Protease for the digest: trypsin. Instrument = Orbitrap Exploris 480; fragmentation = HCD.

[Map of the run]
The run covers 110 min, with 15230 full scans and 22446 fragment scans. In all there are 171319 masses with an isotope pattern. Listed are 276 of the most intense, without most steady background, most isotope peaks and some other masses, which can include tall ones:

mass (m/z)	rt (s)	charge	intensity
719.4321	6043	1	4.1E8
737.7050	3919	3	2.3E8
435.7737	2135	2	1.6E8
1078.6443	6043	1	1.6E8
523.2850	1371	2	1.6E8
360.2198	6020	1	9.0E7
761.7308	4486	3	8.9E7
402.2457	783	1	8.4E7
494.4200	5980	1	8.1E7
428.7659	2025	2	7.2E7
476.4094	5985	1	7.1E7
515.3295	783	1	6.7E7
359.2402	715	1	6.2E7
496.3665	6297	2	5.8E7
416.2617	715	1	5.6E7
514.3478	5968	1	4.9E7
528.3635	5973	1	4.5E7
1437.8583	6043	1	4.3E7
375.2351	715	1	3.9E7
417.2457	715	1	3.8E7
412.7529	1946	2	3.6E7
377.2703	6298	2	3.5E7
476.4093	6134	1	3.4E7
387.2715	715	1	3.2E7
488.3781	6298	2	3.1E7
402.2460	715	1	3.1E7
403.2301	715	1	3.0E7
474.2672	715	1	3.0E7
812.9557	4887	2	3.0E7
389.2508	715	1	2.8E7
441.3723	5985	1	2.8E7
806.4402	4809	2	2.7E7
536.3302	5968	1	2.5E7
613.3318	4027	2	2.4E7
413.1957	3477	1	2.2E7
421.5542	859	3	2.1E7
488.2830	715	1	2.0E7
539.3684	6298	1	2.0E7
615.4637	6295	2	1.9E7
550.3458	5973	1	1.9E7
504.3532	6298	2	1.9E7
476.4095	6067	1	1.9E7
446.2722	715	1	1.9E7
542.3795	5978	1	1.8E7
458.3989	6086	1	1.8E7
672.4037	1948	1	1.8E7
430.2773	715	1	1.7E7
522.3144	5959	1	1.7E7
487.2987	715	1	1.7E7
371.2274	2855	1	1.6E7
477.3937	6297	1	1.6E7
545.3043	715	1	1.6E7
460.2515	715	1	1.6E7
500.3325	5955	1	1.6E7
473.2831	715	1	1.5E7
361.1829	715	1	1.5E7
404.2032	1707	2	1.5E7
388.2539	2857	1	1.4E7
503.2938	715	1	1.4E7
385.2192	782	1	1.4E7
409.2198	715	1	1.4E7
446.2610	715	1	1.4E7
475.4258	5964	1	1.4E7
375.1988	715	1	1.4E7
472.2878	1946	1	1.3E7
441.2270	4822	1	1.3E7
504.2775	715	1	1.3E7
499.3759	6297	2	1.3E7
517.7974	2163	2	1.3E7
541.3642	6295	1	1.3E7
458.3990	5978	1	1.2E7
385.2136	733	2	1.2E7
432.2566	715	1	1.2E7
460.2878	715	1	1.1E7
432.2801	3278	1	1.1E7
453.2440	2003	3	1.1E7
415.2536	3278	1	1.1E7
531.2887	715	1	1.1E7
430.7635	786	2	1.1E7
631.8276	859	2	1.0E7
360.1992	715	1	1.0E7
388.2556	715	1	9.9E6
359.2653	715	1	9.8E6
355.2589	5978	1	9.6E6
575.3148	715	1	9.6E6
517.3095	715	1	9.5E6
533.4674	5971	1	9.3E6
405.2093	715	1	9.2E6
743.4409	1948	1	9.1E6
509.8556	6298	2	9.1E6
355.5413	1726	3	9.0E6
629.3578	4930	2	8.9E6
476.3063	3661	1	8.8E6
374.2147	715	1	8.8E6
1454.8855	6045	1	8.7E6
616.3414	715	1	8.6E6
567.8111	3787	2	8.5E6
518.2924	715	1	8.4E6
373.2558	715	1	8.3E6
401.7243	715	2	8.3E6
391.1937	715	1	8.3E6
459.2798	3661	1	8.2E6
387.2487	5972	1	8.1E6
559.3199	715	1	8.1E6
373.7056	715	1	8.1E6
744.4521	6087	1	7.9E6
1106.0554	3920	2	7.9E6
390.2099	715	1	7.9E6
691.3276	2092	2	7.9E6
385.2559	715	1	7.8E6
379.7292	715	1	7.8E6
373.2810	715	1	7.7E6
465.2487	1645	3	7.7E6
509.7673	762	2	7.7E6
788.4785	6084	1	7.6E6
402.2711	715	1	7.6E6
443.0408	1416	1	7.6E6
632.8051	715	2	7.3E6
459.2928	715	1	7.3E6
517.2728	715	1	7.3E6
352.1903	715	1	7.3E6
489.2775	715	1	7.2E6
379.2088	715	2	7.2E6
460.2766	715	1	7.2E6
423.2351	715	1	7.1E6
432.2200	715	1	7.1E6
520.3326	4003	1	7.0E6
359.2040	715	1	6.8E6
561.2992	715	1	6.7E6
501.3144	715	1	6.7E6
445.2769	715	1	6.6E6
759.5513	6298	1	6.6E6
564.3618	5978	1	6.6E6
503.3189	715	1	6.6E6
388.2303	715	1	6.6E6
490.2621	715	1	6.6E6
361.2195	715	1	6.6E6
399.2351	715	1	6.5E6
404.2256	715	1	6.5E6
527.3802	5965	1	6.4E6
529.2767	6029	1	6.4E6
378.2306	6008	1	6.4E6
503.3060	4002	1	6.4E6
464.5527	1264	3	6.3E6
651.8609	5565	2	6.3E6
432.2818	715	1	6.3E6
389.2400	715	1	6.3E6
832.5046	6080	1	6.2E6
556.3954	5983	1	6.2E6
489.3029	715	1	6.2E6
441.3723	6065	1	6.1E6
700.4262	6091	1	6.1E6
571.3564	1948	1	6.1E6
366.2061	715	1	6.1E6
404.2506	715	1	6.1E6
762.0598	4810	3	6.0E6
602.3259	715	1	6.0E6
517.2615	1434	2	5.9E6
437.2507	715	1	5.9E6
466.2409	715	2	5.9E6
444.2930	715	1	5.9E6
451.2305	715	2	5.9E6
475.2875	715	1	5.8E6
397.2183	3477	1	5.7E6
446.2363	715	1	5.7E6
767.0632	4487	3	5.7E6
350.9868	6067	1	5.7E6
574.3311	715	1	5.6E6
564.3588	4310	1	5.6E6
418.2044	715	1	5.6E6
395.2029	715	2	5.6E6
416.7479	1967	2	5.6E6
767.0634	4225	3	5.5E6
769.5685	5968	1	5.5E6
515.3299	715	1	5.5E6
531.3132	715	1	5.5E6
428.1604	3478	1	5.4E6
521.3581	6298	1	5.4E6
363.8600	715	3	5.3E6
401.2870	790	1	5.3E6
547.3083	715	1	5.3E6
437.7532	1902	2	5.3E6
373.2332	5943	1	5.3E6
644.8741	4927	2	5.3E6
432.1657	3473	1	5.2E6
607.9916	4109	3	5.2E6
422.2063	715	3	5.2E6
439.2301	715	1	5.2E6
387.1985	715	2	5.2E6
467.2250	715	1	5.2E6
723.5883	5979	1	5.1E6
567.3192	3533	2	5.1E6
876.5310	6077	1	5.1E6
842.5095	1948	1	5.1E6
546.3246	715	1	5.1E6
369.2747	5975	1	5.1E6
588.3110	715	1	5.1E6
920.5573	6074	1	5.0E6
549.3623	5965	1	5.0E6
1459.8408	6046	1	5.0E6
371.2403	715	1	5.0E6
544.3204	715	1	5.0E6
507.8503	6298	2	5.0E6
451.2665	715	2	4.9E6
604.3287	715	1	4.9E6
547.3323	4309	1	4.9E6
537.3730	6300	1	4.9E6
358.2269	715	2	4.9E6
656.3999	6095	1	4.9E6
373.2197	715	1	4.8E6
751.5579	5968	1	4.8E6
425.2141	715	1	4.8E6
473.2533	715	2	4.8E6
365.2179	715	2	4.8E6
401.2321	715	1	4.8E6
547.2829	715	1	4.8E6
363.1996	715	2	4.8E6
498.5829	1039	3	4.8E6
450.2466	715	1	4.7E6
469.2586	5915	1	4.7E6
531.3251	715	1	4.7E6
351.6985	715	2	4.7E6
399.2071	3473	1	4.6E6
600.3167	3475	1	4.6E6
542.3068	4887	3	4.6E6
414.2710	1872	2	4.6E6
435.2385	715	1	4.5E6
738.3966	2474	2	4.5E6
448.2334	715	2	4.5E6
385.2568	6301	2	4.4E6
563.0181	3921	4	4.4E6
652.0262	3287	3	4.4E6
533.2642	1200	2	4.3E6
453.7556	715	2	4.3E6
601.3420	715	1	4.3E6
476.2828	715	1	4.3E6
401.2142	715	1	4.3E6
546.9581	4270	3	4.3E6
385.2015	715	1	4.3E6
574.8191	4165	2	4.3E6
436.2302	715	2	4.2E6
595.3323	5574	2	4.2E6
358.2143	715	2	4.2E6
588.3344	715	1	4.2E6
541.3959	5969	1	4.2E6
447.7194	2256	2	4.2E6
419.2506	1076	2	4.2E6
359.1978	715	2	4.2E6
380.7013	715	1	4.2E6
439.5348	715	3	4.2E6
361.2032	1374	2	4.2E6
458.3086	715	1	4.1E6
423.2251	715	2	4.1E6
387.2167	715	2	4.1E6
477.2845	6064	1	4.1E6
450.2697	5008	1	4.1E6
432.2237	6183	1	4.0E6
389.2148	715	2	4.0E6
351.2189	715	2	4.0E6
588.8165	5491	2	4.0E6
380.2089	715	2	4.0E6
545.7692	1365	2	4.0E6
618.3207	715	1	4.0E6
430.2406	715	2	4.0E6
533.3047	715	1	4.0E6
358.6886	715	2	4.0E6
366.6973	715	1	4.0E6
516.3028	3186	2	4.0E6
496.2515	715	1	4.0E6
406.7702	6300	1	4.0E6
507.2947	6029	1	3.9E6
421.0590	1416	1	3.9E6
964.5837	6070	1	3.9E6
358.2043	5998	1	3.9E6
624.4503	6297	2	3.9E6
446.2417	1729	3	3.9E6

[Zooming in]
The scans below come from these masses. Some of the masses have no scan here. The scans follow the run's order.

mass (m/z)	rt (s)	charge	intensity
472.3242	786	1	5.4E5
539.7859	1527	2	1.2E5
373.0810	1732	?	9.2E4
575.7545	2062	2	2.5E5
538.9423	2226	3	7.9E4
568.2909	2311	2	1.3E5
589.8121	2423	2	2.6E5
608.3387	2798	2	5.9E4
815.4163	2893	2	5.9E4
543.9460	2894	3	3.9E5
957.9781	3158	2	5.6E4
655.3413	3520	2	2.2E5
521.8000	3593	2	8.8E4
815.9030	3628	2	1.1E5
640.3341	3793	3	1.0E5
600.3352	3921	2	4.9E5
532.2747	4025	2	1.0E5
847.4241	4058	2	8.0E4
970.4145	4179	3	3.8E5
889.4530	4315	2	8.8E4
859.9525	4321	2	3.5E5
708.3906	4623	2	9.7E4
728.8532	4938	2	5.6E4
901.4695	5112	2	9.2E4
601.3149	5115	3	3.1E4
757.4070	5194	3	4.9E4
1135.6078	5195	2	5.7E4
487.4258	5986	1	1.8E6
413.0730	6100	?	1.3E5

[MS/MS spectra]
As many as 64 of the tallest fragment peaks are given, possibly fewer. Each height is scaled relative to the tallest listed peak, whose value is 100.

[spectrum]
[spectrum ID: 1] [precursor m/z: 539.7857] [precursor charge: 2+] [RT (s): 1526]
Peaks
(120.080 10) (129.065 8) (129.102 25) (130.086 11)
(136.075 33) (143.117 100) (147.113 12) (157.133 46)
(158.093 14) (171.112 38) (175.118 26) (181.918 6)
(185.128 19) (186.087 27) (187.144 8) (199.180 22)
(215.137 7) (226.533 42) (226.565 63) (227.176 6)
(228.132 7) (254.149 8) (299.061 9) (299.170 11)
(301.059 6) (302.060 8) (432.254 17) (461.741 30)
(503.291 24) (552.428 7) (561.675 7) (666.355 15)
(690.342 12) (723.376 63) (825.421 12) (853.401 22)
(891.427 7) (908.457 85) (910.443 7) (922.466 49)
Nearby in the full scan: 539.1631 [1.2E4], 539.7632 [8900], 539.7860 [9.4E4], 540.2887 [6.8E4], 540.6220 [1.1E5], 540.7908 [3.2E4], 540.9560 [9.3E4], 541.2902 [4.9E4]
Explained peaks:
136.075 → imm. Y
143.117 → a(2)
158.093 → y(1)-NH3
171.112 → b(2)
175.118 → y(1)
186.087 → internal GQ
228.132 → b(3)
432.254 → y(4)
503.291 → y(5)
666.355 → y(6)
723.376 → y(7)
891.427 → y(9)-NH3
908.457 → y(9)
Putative peptide: AVGQGYASGLR 0.99

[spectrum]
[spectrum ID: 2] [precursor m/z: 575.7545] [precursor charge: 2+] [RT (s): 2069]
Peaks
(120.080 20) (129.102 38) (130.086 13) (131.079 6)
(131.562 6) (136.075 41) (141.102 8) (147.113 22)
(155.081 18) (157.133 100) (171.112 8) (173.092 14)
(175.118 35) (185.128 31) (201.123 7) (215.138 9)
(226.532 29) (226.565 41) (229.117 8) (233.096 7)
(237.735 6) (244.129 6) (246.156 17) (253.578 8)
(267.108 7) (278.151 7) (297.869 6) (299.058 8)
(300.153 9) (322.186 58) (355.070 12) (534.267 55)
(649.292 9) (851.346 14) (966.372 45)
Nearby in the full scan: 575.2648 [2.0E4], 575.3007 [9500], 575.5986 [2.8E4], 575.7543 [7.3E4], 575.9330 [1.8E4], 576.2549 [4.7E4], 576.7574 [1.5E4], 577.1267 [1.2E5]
Explained peaks:
120.080 → imm. F
157.133 → a(2)
175.118 → y(1)
185.128 → b(2)
201.123 → internal LD-CO
229.117 → internal LD
300.153 → b(3)
322.186 → y(2)
534.267 → y(4)
649.292 → y(5)
851.346 → y(7)
966.372 → y(8)
Putative peptide: ALDSDDPDFR 0.99

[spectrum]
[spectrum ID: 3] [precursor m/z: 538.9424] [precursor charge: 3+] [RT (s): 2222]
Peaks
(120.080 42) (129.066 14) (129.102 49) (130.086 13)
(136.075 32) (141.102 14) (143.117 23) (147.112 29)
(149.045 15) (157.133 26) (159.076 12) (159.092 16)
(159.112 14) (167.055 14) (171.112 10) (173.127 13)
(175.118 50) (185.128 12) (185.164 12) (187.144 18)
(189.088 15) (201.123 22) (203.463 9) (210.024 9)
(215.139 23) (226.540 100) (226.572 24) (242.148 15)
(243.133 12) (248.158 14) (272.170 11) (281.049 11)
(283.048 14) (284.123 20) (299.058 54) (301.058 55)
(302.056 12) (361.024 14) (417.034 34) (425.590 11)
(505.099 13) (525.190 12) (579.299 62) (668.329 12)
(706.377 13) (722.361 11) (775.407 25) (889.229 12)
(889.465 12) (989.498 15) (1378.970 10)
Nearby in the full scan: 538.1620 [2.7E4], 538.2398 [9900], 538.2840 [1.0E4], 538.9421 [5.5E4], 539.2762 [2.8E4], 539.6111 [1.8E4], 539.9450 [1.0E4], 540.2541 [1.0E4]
Explained peaks:
129.066 → b(2)
129.102 → y(1)-H2O
130.086 → y(1)-NH3
136.075 → imm. Y
147.112 → y(1)
242.148 → b(3)
248.158 → y(2)
579.299 → y(10)^2
775.407 → y(6)
989.498 → y(8)
Putative peptide: AGITDPADVHYVQTK 0.99

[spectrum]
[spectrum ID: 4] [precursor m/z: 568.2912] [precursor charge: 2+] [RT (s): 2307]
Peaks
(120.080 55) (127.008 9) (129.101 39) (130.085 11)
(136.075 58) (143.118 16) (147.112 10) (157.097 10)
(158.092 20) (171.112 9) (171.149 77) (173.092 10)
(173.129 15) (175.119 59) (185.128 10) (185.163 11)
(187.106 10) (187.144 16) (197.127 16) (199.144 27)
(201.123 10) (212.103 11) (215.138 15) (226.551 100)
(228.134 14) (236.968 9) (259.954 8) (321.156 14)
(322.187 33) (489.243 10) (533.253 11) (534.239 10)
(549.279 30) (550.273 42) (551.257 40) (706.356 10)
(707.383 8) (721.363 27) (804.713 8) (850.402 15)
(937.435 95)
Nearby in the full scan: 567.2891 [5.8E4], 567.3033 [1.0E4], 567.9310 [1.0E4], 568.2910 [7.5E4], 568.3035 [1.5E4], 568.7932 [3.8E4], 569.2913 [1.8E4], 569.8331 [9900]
Explained peaks:
120.080 → imm. F
143.118 → internal GI-CO
158.092 → y(1)-NH3
171.112 → internal GI
171.149 → a(2)
175.119 → y(1)
187.106 → internal VS
199.144 → b(2)
228.134 → internal IN
322.187 → y(2)
551.257 → y(4)
721.363 → y(6)
850.402 → y(7)
937.435 → y(8)
Putative peptide: VVSEGINDFR 0.99

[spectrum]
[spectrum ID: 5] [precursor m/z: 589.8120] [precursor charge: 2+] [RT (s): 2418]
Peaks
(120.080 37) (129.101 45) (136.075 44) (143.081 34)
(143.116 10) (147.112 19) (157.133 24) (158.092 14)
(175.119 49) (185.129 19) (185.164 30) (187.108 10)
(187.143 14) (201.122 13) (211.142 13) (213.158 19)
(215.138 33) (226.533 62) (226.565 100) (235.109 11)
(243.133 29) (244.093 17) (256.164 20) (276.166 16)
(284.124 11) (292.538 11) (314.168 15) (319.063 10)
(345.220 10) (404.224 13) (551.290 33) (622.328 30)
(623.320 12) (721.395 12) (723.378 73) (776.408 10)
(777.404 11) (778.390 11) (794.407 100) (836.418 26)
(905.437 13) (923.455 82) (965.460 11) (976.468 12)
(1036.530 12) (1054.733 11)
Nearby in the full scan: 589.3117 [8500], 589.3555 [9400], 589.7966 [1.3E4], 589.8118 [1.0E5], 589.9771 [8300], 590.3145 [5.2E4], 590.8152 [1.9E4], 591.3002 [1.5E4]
Explained peaks:
120.080 → imm. F
143.081 → b(2)
157.133 → internal AL-CO
158.092 → y(1)-NH3
175.119 → y(1)
185.129 → internal AL
215.138 → internal LE-CO
243.133 → internal LE
256.164 → b(3)
276.166 → y(2)
314.168 → internal ALE
404.224 → y(3)
551.290 → y(4)
622.328 → y(5)
723.378 → y(6)
776.408 → y(7)-H2O
794.407 → y(7)
905.437 → y(8)-H2O
923.455 → y(8)
1036.530 → y(9)
Putative peptide: AALEATAFQTR 0.99

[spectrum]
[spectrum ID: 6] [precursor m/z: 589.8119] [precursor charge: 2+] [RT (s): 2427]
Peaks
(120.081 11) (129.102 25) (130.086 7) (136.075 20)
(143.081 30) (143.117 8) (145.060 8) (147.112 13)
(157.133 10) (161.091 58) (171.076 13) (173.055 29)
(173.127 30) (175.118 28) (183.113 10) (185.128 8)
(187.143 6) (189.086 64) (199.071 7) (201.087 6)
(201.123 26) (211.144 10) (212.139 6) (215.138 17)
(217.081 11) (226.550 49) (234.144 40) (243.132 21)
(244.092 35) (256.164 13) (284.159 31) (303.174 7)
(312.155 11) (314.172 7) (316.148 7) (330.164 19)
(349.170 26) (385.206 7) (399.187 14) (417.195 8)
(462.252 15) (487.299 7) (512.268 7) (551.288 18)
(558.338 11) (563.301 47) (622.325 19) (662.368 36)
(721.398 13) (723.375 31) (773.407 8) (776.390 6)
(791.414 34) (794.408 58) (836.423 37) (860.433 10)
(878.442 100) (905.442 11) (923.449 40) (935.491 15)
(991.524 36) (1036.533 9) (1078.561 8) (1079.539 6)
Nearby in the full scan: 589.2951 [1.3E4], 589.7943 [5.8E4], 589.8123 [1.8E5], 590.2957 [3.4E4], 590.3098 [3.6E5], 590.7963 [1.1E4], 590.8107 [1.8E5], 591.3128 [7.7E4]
The same precursor as scan 5 and at about the same time. Shared peaks include scan 5's b(3), y(1), y(4), y(5), y(6), y(7), y(8) and y(9).
Explained peaks:
120.081 → imm. F
143.081 → b(2)
175.118 → y(1)
256.164 → b(3)
385.206 → b(4)
551.288 → y(4)
622.325 → y(5)
723.375 → y(6)
776.390 → y(7)-H2O
794.408 → y(7)
905.442 → y(8)-H2O
923.449 → y(8)
1036.533 → y(9)
Putative peptide: AALEATAFQTR 0.99

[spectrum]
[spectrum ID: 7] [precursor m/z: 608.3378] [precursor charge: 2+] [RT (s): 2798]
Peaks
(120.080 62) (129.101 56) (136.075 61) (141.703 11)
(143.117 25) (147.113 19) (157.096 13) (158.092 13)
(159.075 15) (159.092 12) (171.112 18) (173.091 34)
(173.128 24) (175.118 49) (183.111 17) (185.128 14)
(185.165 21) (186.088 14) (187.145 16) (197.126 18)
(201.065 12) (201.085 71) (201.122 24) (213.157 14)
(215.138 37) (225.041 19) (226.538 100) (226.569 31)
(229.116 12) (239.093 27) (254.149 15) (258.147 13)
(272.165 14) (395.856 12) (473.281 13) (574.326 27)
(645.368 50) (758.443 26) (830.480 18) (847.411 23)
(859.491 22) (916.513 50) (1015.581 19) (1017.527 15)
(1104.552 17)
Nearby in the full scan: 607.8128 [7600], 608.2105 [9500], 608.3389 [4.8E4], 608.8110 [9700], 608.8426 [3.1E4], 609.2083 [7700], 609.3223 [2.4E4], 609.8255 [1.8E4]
Explained peaks:
158.092 → y(1)-NH3
173.091 → a(2)
175.118 → y(1)
201.085 → b(2)
473.281 → y(5)
574.326 → y(6)
645.368 → y(7)
758.443 → y(8)
859.491 → y(9)
916.513 → y(10)
1015.581 → y(11)
Putative peptide: AEVGTLATGLAGR 0.99

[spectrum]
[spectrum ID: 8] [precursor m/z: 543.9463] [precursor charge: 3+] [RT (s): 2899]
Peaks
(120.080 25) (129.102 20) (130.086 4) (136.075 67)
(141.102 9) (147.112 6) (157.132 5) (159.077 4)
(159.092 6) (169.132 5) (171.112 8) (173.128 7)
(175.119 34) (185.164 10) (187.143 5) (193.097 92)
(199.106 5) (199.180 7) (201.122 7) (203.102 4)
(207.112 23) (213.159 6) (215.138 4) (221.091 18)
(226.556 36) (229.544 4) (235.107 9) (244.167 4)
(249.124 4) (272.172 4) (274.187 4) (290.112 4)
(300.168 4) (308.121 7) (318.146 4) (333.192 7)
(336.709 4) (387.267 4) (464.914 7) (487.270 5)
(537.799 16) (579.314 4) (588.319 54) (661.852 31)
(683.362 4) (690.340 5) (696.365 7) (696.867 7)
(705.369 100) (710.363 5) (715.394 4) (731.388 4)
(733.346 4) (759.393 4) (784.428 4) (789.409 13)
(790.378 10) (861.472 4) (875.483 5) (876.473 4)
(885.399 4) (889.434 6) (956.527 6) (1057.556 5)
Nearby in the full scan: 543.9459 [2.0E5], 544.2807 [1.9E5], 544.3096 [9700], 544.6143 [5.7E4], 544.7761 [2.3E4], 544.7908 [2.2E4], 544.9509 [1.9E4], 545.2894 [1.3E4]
Explained peaks:
120.080 → imm. F
136.075 → imm. Y
175.119 → y(1)
185.164 → internal IV-CO
193.097 → a(2)
203.102 → internal TT
207.112 → internal SF-CO
213.159 → internal IV
221.091 → b(2)
235.107 → internal SF
274.187 → y(2)
290.112 → b(3)-H2O
308.121 → b(3)
336.709 → y(5)^2
387.267 → y(3)
487.270 → y(8)^2
537.799 → y(9)^2
579.314 → y(10)-H2O^2
588.319 → y(10)^2
661.852 → y(11)^2
696.365 → y(12)-H2O^2
696.867 → y(12)-H2O^2 iso1
705.369 → y(12)^2
784.428 → y(6)-NH3
1057.556 → y(9)-NH3
Putative peptide: GYSFTTTAEREIVR 0.90

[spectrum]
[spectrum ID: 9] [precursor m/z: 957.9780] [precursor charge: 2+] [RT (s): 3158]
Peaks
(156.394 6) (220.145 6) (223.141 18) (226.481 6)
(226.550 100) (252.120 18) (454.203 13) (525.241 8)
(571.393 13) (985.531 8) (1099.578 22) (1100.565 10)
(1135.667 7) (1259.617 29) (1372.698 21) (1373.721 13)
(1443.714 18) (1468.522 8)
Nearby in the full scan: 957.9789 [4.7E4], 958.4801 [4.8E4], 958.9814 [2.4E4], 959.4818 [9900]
Explained peaks:
454.203 → b(7)-H2O
525.241 → b(8)-H2O
571.393 → y(5)
985.531 → y(10)
1099.578 → y(12)
1259.617 → y(13)
1372.698 → y(14)
1443.714 → y(15)
Putative peptide: GGGTGAAALC(+57.02)GGGGQGDALIVR 0.90

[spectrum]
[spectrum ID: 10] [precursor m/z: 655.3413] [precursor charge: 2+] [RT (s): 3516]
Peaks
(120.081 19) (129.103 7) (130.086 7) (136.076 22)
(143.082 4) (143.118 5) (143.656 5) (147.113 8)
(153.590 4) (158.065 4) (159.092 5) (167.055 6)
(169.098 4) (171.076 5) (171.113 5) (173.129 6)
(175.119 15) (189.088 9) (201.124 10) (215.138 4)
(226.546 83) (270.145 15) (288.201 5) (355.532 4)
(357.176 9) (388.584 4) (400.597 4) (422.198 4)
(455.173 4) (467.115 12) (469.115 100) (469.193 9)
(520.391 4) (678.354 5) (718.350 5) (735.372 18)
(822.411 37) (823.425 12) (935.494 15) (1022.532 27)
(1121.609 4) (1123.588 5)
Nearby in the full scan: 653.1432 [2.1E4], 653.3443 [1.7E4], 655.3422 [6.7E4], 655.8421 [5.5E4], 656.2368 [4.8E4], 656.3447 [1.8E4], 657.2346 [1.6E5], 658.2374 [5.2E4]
Explained peaks:
120.081 → imm. F
171.076 → b(2)-H2O
175.119 → y(1)
189.088 → b(2)
270.145 → b(3)-H2O
288.201 → y(2)
357.176 → b(4)-H2O
678.354 → y(6)
718.350 → y(7)-NH3
735.372 → y(7)
935.494 → y(9)
1022.532 → y(10)
1121.609 → y(11)
Putative peptide: STVSSLGADGFIR 0.90 or STVSLSGADGFIR 0.05
Two adjacent residues could be the other way round.

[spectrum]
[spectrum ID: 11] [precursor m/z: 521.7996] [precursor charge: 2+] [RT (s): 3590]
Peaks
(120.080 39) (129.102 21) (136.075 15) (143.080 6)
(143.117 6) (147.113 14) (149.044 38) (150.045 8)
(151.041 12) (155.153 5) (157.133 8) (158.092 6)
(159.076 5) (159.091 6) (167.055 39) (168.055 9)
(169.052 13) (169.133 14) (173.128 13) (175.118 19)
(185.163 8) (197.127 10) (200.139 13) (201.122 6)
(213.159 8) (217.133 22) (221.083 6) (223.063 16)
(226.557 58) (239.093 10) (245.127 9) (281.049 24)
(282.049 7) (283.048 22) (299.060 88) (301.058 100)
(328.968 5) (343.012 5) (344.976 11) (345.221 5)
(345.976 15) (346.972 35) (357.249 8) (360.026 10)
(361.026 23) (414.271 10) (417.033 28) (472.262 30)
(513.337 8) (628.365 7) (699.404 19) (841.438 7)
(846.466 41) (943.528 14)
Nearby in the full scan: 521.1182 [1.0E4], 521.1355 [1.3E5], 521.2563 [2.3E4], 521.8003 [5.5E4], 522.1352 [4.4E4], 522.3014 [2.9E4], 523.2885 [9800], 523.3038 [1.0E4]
Explained peaks:
120.080 → imm. F
129.102 → y(1)-H2O
147.113 → y(1)
169.133 → a(2)
197.127 → b(2)
357.249 → y(3)
414.271 → y(4)
472.262 → y(9)^2
513.337 → y(5)
628.365 → y(6)
699.404 → y(7)
846.466 → y(8)
943.528 → y(9)
Putative peptide: VPFADVGPLK 0.99

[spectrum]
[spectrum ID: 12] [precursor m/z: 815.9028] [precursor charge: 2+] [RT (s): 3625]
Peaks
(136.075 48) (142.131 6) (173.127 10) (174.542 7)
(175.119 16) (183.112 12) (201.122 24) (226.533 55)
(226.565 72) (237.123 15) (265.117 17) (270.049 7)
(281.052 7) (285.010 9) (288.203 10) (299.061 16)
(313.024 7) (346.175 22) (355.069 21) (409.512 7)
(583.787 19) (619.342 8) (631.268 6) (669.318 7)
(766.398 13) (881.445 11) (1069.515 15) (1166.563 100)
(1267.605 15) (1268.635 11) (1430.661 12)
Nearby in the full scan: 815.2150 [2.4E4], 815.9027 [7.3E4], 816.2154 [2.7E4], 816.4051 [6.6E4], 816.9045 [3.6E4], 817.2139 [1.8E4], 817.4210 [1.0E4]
Explained peaks:
136.075 → imm. Y
173.127 → a(2)
175.119 → y(1)
183.112 → b(2)-H2O
201.122 → b(2)
237.123 → internal TY-CO
265.117 → internal TY
288.203 → y(2)
346.175 → b(3)-H2O
583.787 → y(10)^2
619.342 → y(5)
766.398 → y(6)
881.445 → y(7)
1069.515 → y(9)
1166.563 → y(10)
1267.605 → y(11)
1430.661 → y(12)
Putative peptide: VTYTPSTDFTTEIR 0.99

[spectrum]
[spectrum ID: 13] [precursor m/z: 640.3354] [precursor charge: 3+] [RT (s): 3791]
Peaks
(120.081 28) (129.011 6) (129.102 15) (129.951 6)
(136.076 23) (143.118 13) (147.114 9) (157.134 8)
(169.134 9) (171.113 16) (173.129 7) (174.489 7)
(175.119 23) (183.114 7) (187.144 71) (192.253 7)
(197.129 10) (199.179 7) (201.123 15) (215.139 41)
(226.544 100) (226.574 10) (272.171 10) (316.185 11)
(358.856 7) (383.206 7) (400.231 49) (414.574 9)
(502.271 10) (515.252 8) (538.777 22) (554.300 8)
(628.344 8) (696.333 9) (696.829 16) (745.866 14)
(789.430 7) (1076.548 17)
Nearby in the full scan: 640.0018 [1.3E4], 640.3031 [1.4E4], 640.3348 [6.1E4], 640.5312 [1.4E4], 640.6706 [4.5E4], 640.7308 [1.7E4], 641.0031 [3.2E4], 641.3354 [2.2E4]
Explained peaks:
143.118 → internal VA-CO
171.113 → internal VA
175.119 → y(1)
187.144 → a(2)
197.129 → b(2)-H2O
215.139 → b(2)
316.185 → b(3)
383.206 → y(6)^2
400.231 → y(3)
515.252 → y(4)
538.777 → y(9)^2
628.344 → y(5)
696.333 → y(12)^2
696.829 → y(12)^2 iso1
745.866 → y(13)^2
1076.548 → y(9)
Putative peptide: TLTIVAEDPVDHLDPQR 0.99

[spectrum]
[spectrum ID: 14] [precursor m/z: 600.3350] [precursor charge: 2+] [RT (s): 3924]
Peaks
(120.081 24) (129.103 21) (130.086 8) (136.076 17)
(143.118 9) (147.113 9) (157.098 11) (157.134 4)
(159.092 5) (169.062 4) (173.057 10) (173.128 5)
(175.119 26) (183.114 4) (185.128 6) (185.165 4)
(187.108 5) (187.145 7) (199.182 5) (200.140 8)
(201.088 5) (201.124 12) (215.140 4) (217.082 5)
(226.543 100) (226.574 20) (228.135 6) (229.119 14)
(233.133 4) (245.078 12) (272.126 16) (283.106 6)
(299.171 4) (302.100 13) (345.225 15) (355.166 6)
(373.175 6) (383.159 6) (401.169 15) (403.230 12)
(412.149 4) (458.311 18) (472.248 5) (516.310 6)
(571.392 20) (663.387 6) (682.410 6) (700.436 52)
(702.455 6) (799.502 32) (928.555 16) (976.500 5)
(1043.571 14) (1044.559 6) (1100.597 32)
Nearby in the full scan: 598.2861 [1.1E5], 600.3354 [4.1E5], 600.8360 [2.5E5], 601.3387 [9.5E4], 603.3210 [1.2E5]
Explained peaks:
129.103 → a(2)
157.098 → b(2)
173.057 → internal GD
175.119 → y(1)
201.124 → internal EV-CO
217.082 → internal DE-CO
229.119 → internal EV
245.078 → internal DE
272.126 → b(3)
302.100 → internal GDE
345.225 → y(3)
373.175 → a(4)
383.159 → b(4)-H2O
401.169 → b(4)
458.311 → y(4)
571.392 → y(5)
700.436 → y(6)
799.502 → y(7)
928.555 → y(8)
1043.571 → y(9)
1100.597 → y(10)
Putative peptide: VGDEVEIIGLR 0.99

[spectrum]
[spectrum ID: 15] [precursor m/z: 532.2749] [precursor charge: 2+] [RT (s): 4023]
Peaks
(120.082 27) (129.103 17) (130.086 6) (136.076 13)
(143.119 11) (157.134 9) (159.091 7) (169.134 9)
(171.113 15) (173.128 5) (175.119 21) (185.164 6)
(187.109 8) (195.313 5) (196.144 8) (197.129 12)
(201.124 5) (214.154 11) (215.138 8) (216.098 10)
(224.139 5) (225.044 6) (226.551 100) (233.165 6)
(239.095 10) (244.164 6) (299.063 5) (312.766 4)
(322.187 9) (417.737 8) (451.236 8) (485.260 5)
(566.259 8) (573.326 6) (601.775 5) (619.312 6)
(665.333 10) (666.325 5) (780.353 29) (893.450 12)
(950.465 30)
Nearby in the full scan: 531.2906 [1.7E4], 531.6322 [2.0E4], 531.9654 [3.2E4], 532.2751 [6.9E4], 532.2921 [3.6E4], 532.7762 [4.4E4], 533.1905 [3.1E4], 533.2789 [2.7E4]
Explained peaks:
120.082 → imm. F
143.119 → a(2)
171.113 → b(2)
175.119 → y(1)
322.187 → y(2)
451.236 → y(3)
566.259 → y(4)
665.333 → y(5)
780.353 → y(6)
893.450 → y(7)
950.465 → y(8)
Putative peptide: LGLDVDEFR 0.99

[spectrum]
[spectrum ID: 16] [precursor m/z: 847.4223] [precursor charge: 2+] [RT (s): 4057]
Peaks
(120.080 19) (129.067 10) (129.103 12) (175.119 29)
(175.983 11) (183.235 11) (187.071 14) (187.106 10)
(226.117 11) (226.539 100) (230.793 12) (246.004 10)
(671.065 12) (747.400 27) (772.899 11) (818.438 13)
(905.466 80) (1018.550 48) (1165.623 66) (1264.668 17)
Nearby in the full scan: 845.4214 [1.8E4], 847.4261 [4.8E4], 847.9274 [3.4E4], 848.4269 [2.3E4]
Explained peaks:
120.080 → imm. F
129.067 → b(2)
175.119 → y(1)
187.071 → internal GE
187.106 → internal VS
747.400 → y(7)
818.438 → y(8)
905.466 → y(9)
1018.550 → y(10)
1165.623 → y(11)
Putative peptide: AGEGDVFLSAGVETVSR 0.50 or AGEGDVFISAGVETVSR 0.50
Leucine and isoleucine cannot be told apart here.

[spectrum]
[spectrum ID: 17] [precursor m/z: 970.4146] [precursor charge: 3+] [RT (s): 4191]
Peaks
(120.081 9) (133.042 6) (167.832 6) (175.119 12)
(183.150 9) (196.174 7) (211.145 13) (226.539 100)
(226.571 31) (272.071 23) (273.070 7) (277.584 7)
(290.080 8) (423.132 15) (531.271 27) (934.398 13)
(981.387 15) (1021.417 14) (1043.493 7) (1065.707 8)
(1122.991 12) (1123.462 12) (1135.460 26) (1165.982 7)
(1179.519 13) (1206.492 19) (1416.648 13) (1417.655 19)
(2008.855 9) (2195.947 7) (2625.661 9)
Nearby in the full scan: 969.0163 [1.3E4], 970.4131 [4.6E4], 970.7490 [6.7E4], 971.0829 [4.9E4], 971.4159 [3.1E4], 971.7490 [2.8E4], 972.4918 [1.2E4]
Explained peaks:
120.081 → imm. F
133.042 → imm. C(cam)
175.119 → y(1)
183.150 → internal PL-CO
211.145 → internal PL
272.071 → b(2)-H2O
290.080 → b(2)
423.132 → internal C(+57.02)FD
531.271 → y(4)
934.398 → y(7)
981.387 → b(7)
1021.417 → y(8)
1122.991 → y(19)^2
1135.460 → y(9)
1179.519 → y(20)^2
1206.492 → y(10)
1416.648 → y(12)
1417.655 → y(12) iso1
Putative peptide: (+42.01)-SC(+57.02)FDLC(+57.02)RPC(+57.02)GPTPLANSC(+57.02)NEPC(+57.02)VR 0.90

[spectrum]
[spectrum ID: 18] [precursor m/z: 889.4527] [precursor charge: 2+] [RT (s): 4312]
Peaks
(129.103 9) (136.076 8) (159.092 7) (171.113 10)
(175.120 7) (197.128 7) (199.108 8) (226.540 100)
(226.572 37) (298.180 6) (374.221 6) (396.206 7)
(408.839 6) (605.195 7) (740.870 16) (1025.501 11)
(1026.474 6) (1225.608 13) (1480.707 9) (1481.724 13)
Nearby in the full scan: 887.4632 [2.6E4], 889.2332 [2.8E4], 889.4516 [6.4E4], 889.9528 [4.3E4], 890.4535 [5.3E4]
Explained peaks:
175.120 → y(1)
197.128 → b(2)
298.180 → b(3)
740.870 → y(14)^2
1025.501 → y(9)
1225.608 → y(11)
1480.707 → y(14)
Putative peptide: VPTPTGSLTDLSFEASR 0.90

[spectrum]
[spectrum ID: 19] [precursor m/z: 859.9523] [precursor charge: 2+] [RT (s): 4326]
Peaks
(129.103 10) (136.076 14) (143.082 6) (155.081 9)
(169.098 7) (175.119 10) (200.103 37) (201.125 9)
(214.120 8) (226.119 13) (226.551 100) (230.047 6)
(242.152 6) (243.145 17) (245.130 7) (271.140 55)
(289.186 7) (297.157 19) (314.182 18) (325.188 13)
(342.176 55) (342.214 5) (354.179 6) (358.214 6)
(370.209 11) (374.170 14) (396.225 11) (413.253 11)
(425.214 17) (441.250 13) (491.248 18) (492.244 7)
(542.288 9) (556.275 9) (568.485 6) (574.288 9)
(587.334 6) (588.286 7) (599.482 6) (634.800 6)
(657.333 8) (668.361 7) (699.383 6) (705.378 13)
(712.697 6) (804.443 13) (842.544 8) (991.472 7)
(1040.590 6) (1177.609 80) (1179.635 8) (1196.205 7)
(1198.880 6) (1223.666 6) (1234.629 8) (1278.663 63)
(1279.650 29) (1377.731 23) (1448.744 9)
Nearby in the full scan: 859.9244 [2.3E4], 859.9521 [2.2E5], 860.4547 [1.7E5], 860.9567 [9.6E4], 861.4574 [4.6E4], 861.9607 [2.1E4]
Explained peaks:
129.103 → y(1)-H2O
143.082 → internal AA
200.103 → b(3)
201.125 → y(2)-NH3
214.120 → internal AAA
242.152 → internal AAV
243.145 → a(4)
245.130 → internal PF
271.140 → b(4)
289.186 → y(3)
314.182 → a(5)
342.176 → b(5)
374.170 → internal PFE
413.253 → a(6)
441.250 → b(6)
491.248 → y(5)
542.288 → b(7)
574.288 → internal PFEVT
705.378 → y(7)
804.443 → y(8)
1177.609 → y(11)
1278.663 → y(12)
1377.731 → y(13)
1448.744 → y(14)
Putative peptide: AGAAAVTPFEVTISDAAK 0.99

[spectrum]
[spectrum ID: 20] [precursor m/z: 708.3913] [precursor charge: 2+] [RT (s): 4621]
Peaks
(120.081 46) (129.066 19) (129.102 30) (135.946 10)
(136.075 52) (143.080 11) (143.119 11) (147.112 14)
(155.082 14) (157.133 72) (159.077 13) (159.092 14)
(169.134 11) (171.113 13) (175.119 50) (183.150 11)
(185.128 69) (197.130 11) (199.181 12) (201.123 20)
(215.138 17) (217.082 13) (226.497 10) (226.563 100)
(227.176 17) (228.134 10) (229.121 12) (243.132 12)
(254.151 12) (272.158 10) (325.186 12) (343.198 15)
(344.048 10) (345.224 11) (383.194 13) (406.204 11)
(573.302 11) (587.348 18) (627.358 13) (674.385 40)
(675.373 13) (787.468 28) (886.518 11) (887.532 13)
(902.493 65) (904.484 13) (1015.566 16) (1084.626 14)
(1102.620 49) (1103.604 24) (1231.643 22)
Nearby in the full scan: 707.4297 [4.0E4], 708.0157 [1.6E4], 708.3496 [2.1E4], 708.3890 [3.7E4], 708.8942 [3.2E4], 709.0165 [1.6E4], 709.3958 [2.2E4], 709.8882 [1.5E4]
Explained peaks:
157.133 → a(2)
175.119 → y(1)
185.128 → b(2)
345.224 → y(3)
383.194 → b(4)-H2O
587.348 → y(5)
674.385 → y(6)
787.468 → y(7)
902.493 → y(8)
1015.566 → y(9)
1102.620 → y(10)
1231.643 → y(11)
Putative peptide: ALESLDISLEAVR 0.99

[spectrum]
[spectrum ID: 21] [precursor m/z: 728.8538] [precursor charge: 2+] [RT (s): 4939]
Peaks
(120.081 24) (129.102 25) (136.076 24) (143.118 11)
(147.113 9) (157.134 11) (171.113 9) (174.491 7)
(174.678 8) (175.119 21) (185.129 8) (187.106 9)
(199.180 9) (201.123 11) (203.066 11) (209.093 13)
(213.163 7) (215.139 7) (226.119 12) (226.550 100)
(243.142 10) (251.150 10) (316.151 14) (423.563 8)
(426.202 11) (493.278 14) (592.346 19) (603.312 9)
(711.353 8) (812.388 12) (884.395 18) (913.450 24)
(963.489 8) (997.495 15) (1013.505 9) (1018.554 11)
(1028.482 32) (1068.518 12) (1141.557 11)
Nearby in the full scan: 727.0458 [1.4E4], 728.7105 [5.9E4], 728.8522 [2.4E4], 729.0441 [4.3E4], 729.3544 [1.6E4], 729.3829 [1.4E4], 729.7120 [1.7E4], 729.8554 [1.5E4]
Explained peaks:
136.076 → imm. Y
175.119 → y(1)
203.066 → b(2)
316.151 → b(3)
711.353 → y(5)
812.388 → y(6)
913.450 → y(7)
1028.482 → y(8)
1141.557 → y(9)
Putative peptide: SDLIDTTEMYLR 0.99

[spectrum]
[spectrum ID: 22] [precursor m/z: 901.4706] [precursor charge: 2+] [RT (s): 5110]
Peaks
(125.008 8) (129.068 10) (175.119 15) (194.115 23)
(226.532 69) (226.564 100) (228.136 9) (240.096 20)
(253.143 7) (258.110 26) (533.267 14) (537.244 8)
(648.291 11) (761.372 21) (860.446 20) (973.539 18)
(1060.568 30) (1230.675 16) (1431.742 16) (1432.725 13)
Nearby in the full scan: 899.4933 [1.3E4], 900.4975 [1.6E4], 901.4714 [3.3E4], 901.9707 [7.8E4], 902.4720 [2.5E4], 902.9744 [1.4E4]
Explained peaks:
175.119 → y(1)
228.136 → internal IN
240.096 → b(2)-H2O
258.110 → b(2)
533.267 → y(5)
648.291 → y(6)
761.372 → y(7)
860.446 → y(8)
973.539 → y(9)
1060.568 → y(10)
1230.675 → y(12)
1431.742 → y(14)
Putative peptide: EQINSGLSIVLDEATGR 0.99

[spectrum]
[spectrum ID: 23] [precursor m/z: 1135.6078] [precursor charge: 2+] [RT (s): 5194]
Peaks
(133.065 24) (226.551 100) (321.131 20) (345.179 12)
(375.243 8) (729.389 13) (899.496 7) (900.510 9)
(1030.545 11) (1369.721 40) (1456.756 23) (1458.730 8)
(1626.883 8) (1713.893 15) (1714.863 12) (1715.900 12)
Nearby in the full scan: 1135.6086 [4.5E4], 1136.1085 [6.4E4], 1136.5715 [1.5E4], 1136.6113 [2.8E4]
Explained peaks:
345.179 → internal VSTG
729.389 → y(7)
899.496 → y(9)
1030.545 → y(10)
1369.721 → y(13)
1456.756 → y(14)
1626.883 → y(16)
1713.893 → y(17)
Putative peptide: IVSTGVSGLSPEIMGLGPVEATR 0.90

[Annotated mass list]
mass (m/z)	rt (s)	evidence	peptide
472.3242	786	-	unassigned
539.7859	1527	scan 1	AVGQGYASGLR
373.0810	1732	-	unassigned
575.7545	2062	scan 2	ALDSDDPDFR
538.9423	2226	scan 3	AGITDPADVHYVQTK
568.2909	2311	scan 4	VVSEGINDFR
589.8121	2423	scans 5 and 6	AALEATAFQTR
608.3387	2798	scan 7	AEVGTLATGLAGR
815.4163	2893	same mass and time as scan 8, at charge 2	GYSFTTTAEREIVR
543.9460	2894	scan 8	GYSFTTTAEREIVR
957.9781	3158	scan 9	GGGTGAAALC(+57.02)GGGGQGDALIVR
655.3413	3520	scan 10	STVSSLGADGFIR
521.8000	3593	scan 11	VPFADVGPLK
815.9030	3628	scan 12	VTYTPSTDFTTEIR
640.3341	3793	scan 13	TLTIVAEDPVDHLDPQR
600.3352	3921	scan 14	VGDEVEIIGLR
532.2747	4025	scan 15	LGLDVDEFR
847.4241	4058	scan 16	AGEGDVFLSAGVETVSR (I or L uncertain)
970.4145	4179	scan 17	(+42.01)-SC(+57.02)FDLC(+57.02)RPC(+57.02)GPTPLANSC(+57.02)NEPC(+57.02)VR
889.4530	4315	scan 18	VPTPTGSLTDLSFEASR
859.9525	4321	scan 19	AGAAAVTPFEVTISDAAK
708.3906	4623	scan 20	ALESLDISLEAVR
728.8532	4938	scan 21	SDLIDTTEMYLR
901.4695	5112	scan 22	EQINSGLSIVLDEATGR
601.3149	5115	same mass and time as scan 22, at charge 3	EQINSGLSIVLDEATGR
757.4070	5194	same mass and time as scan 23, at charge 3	IVSTGVSGLSPEIMGLGPVEATR
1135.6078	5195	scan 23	IVSTGVSGLSPEIMGLGPVEATR
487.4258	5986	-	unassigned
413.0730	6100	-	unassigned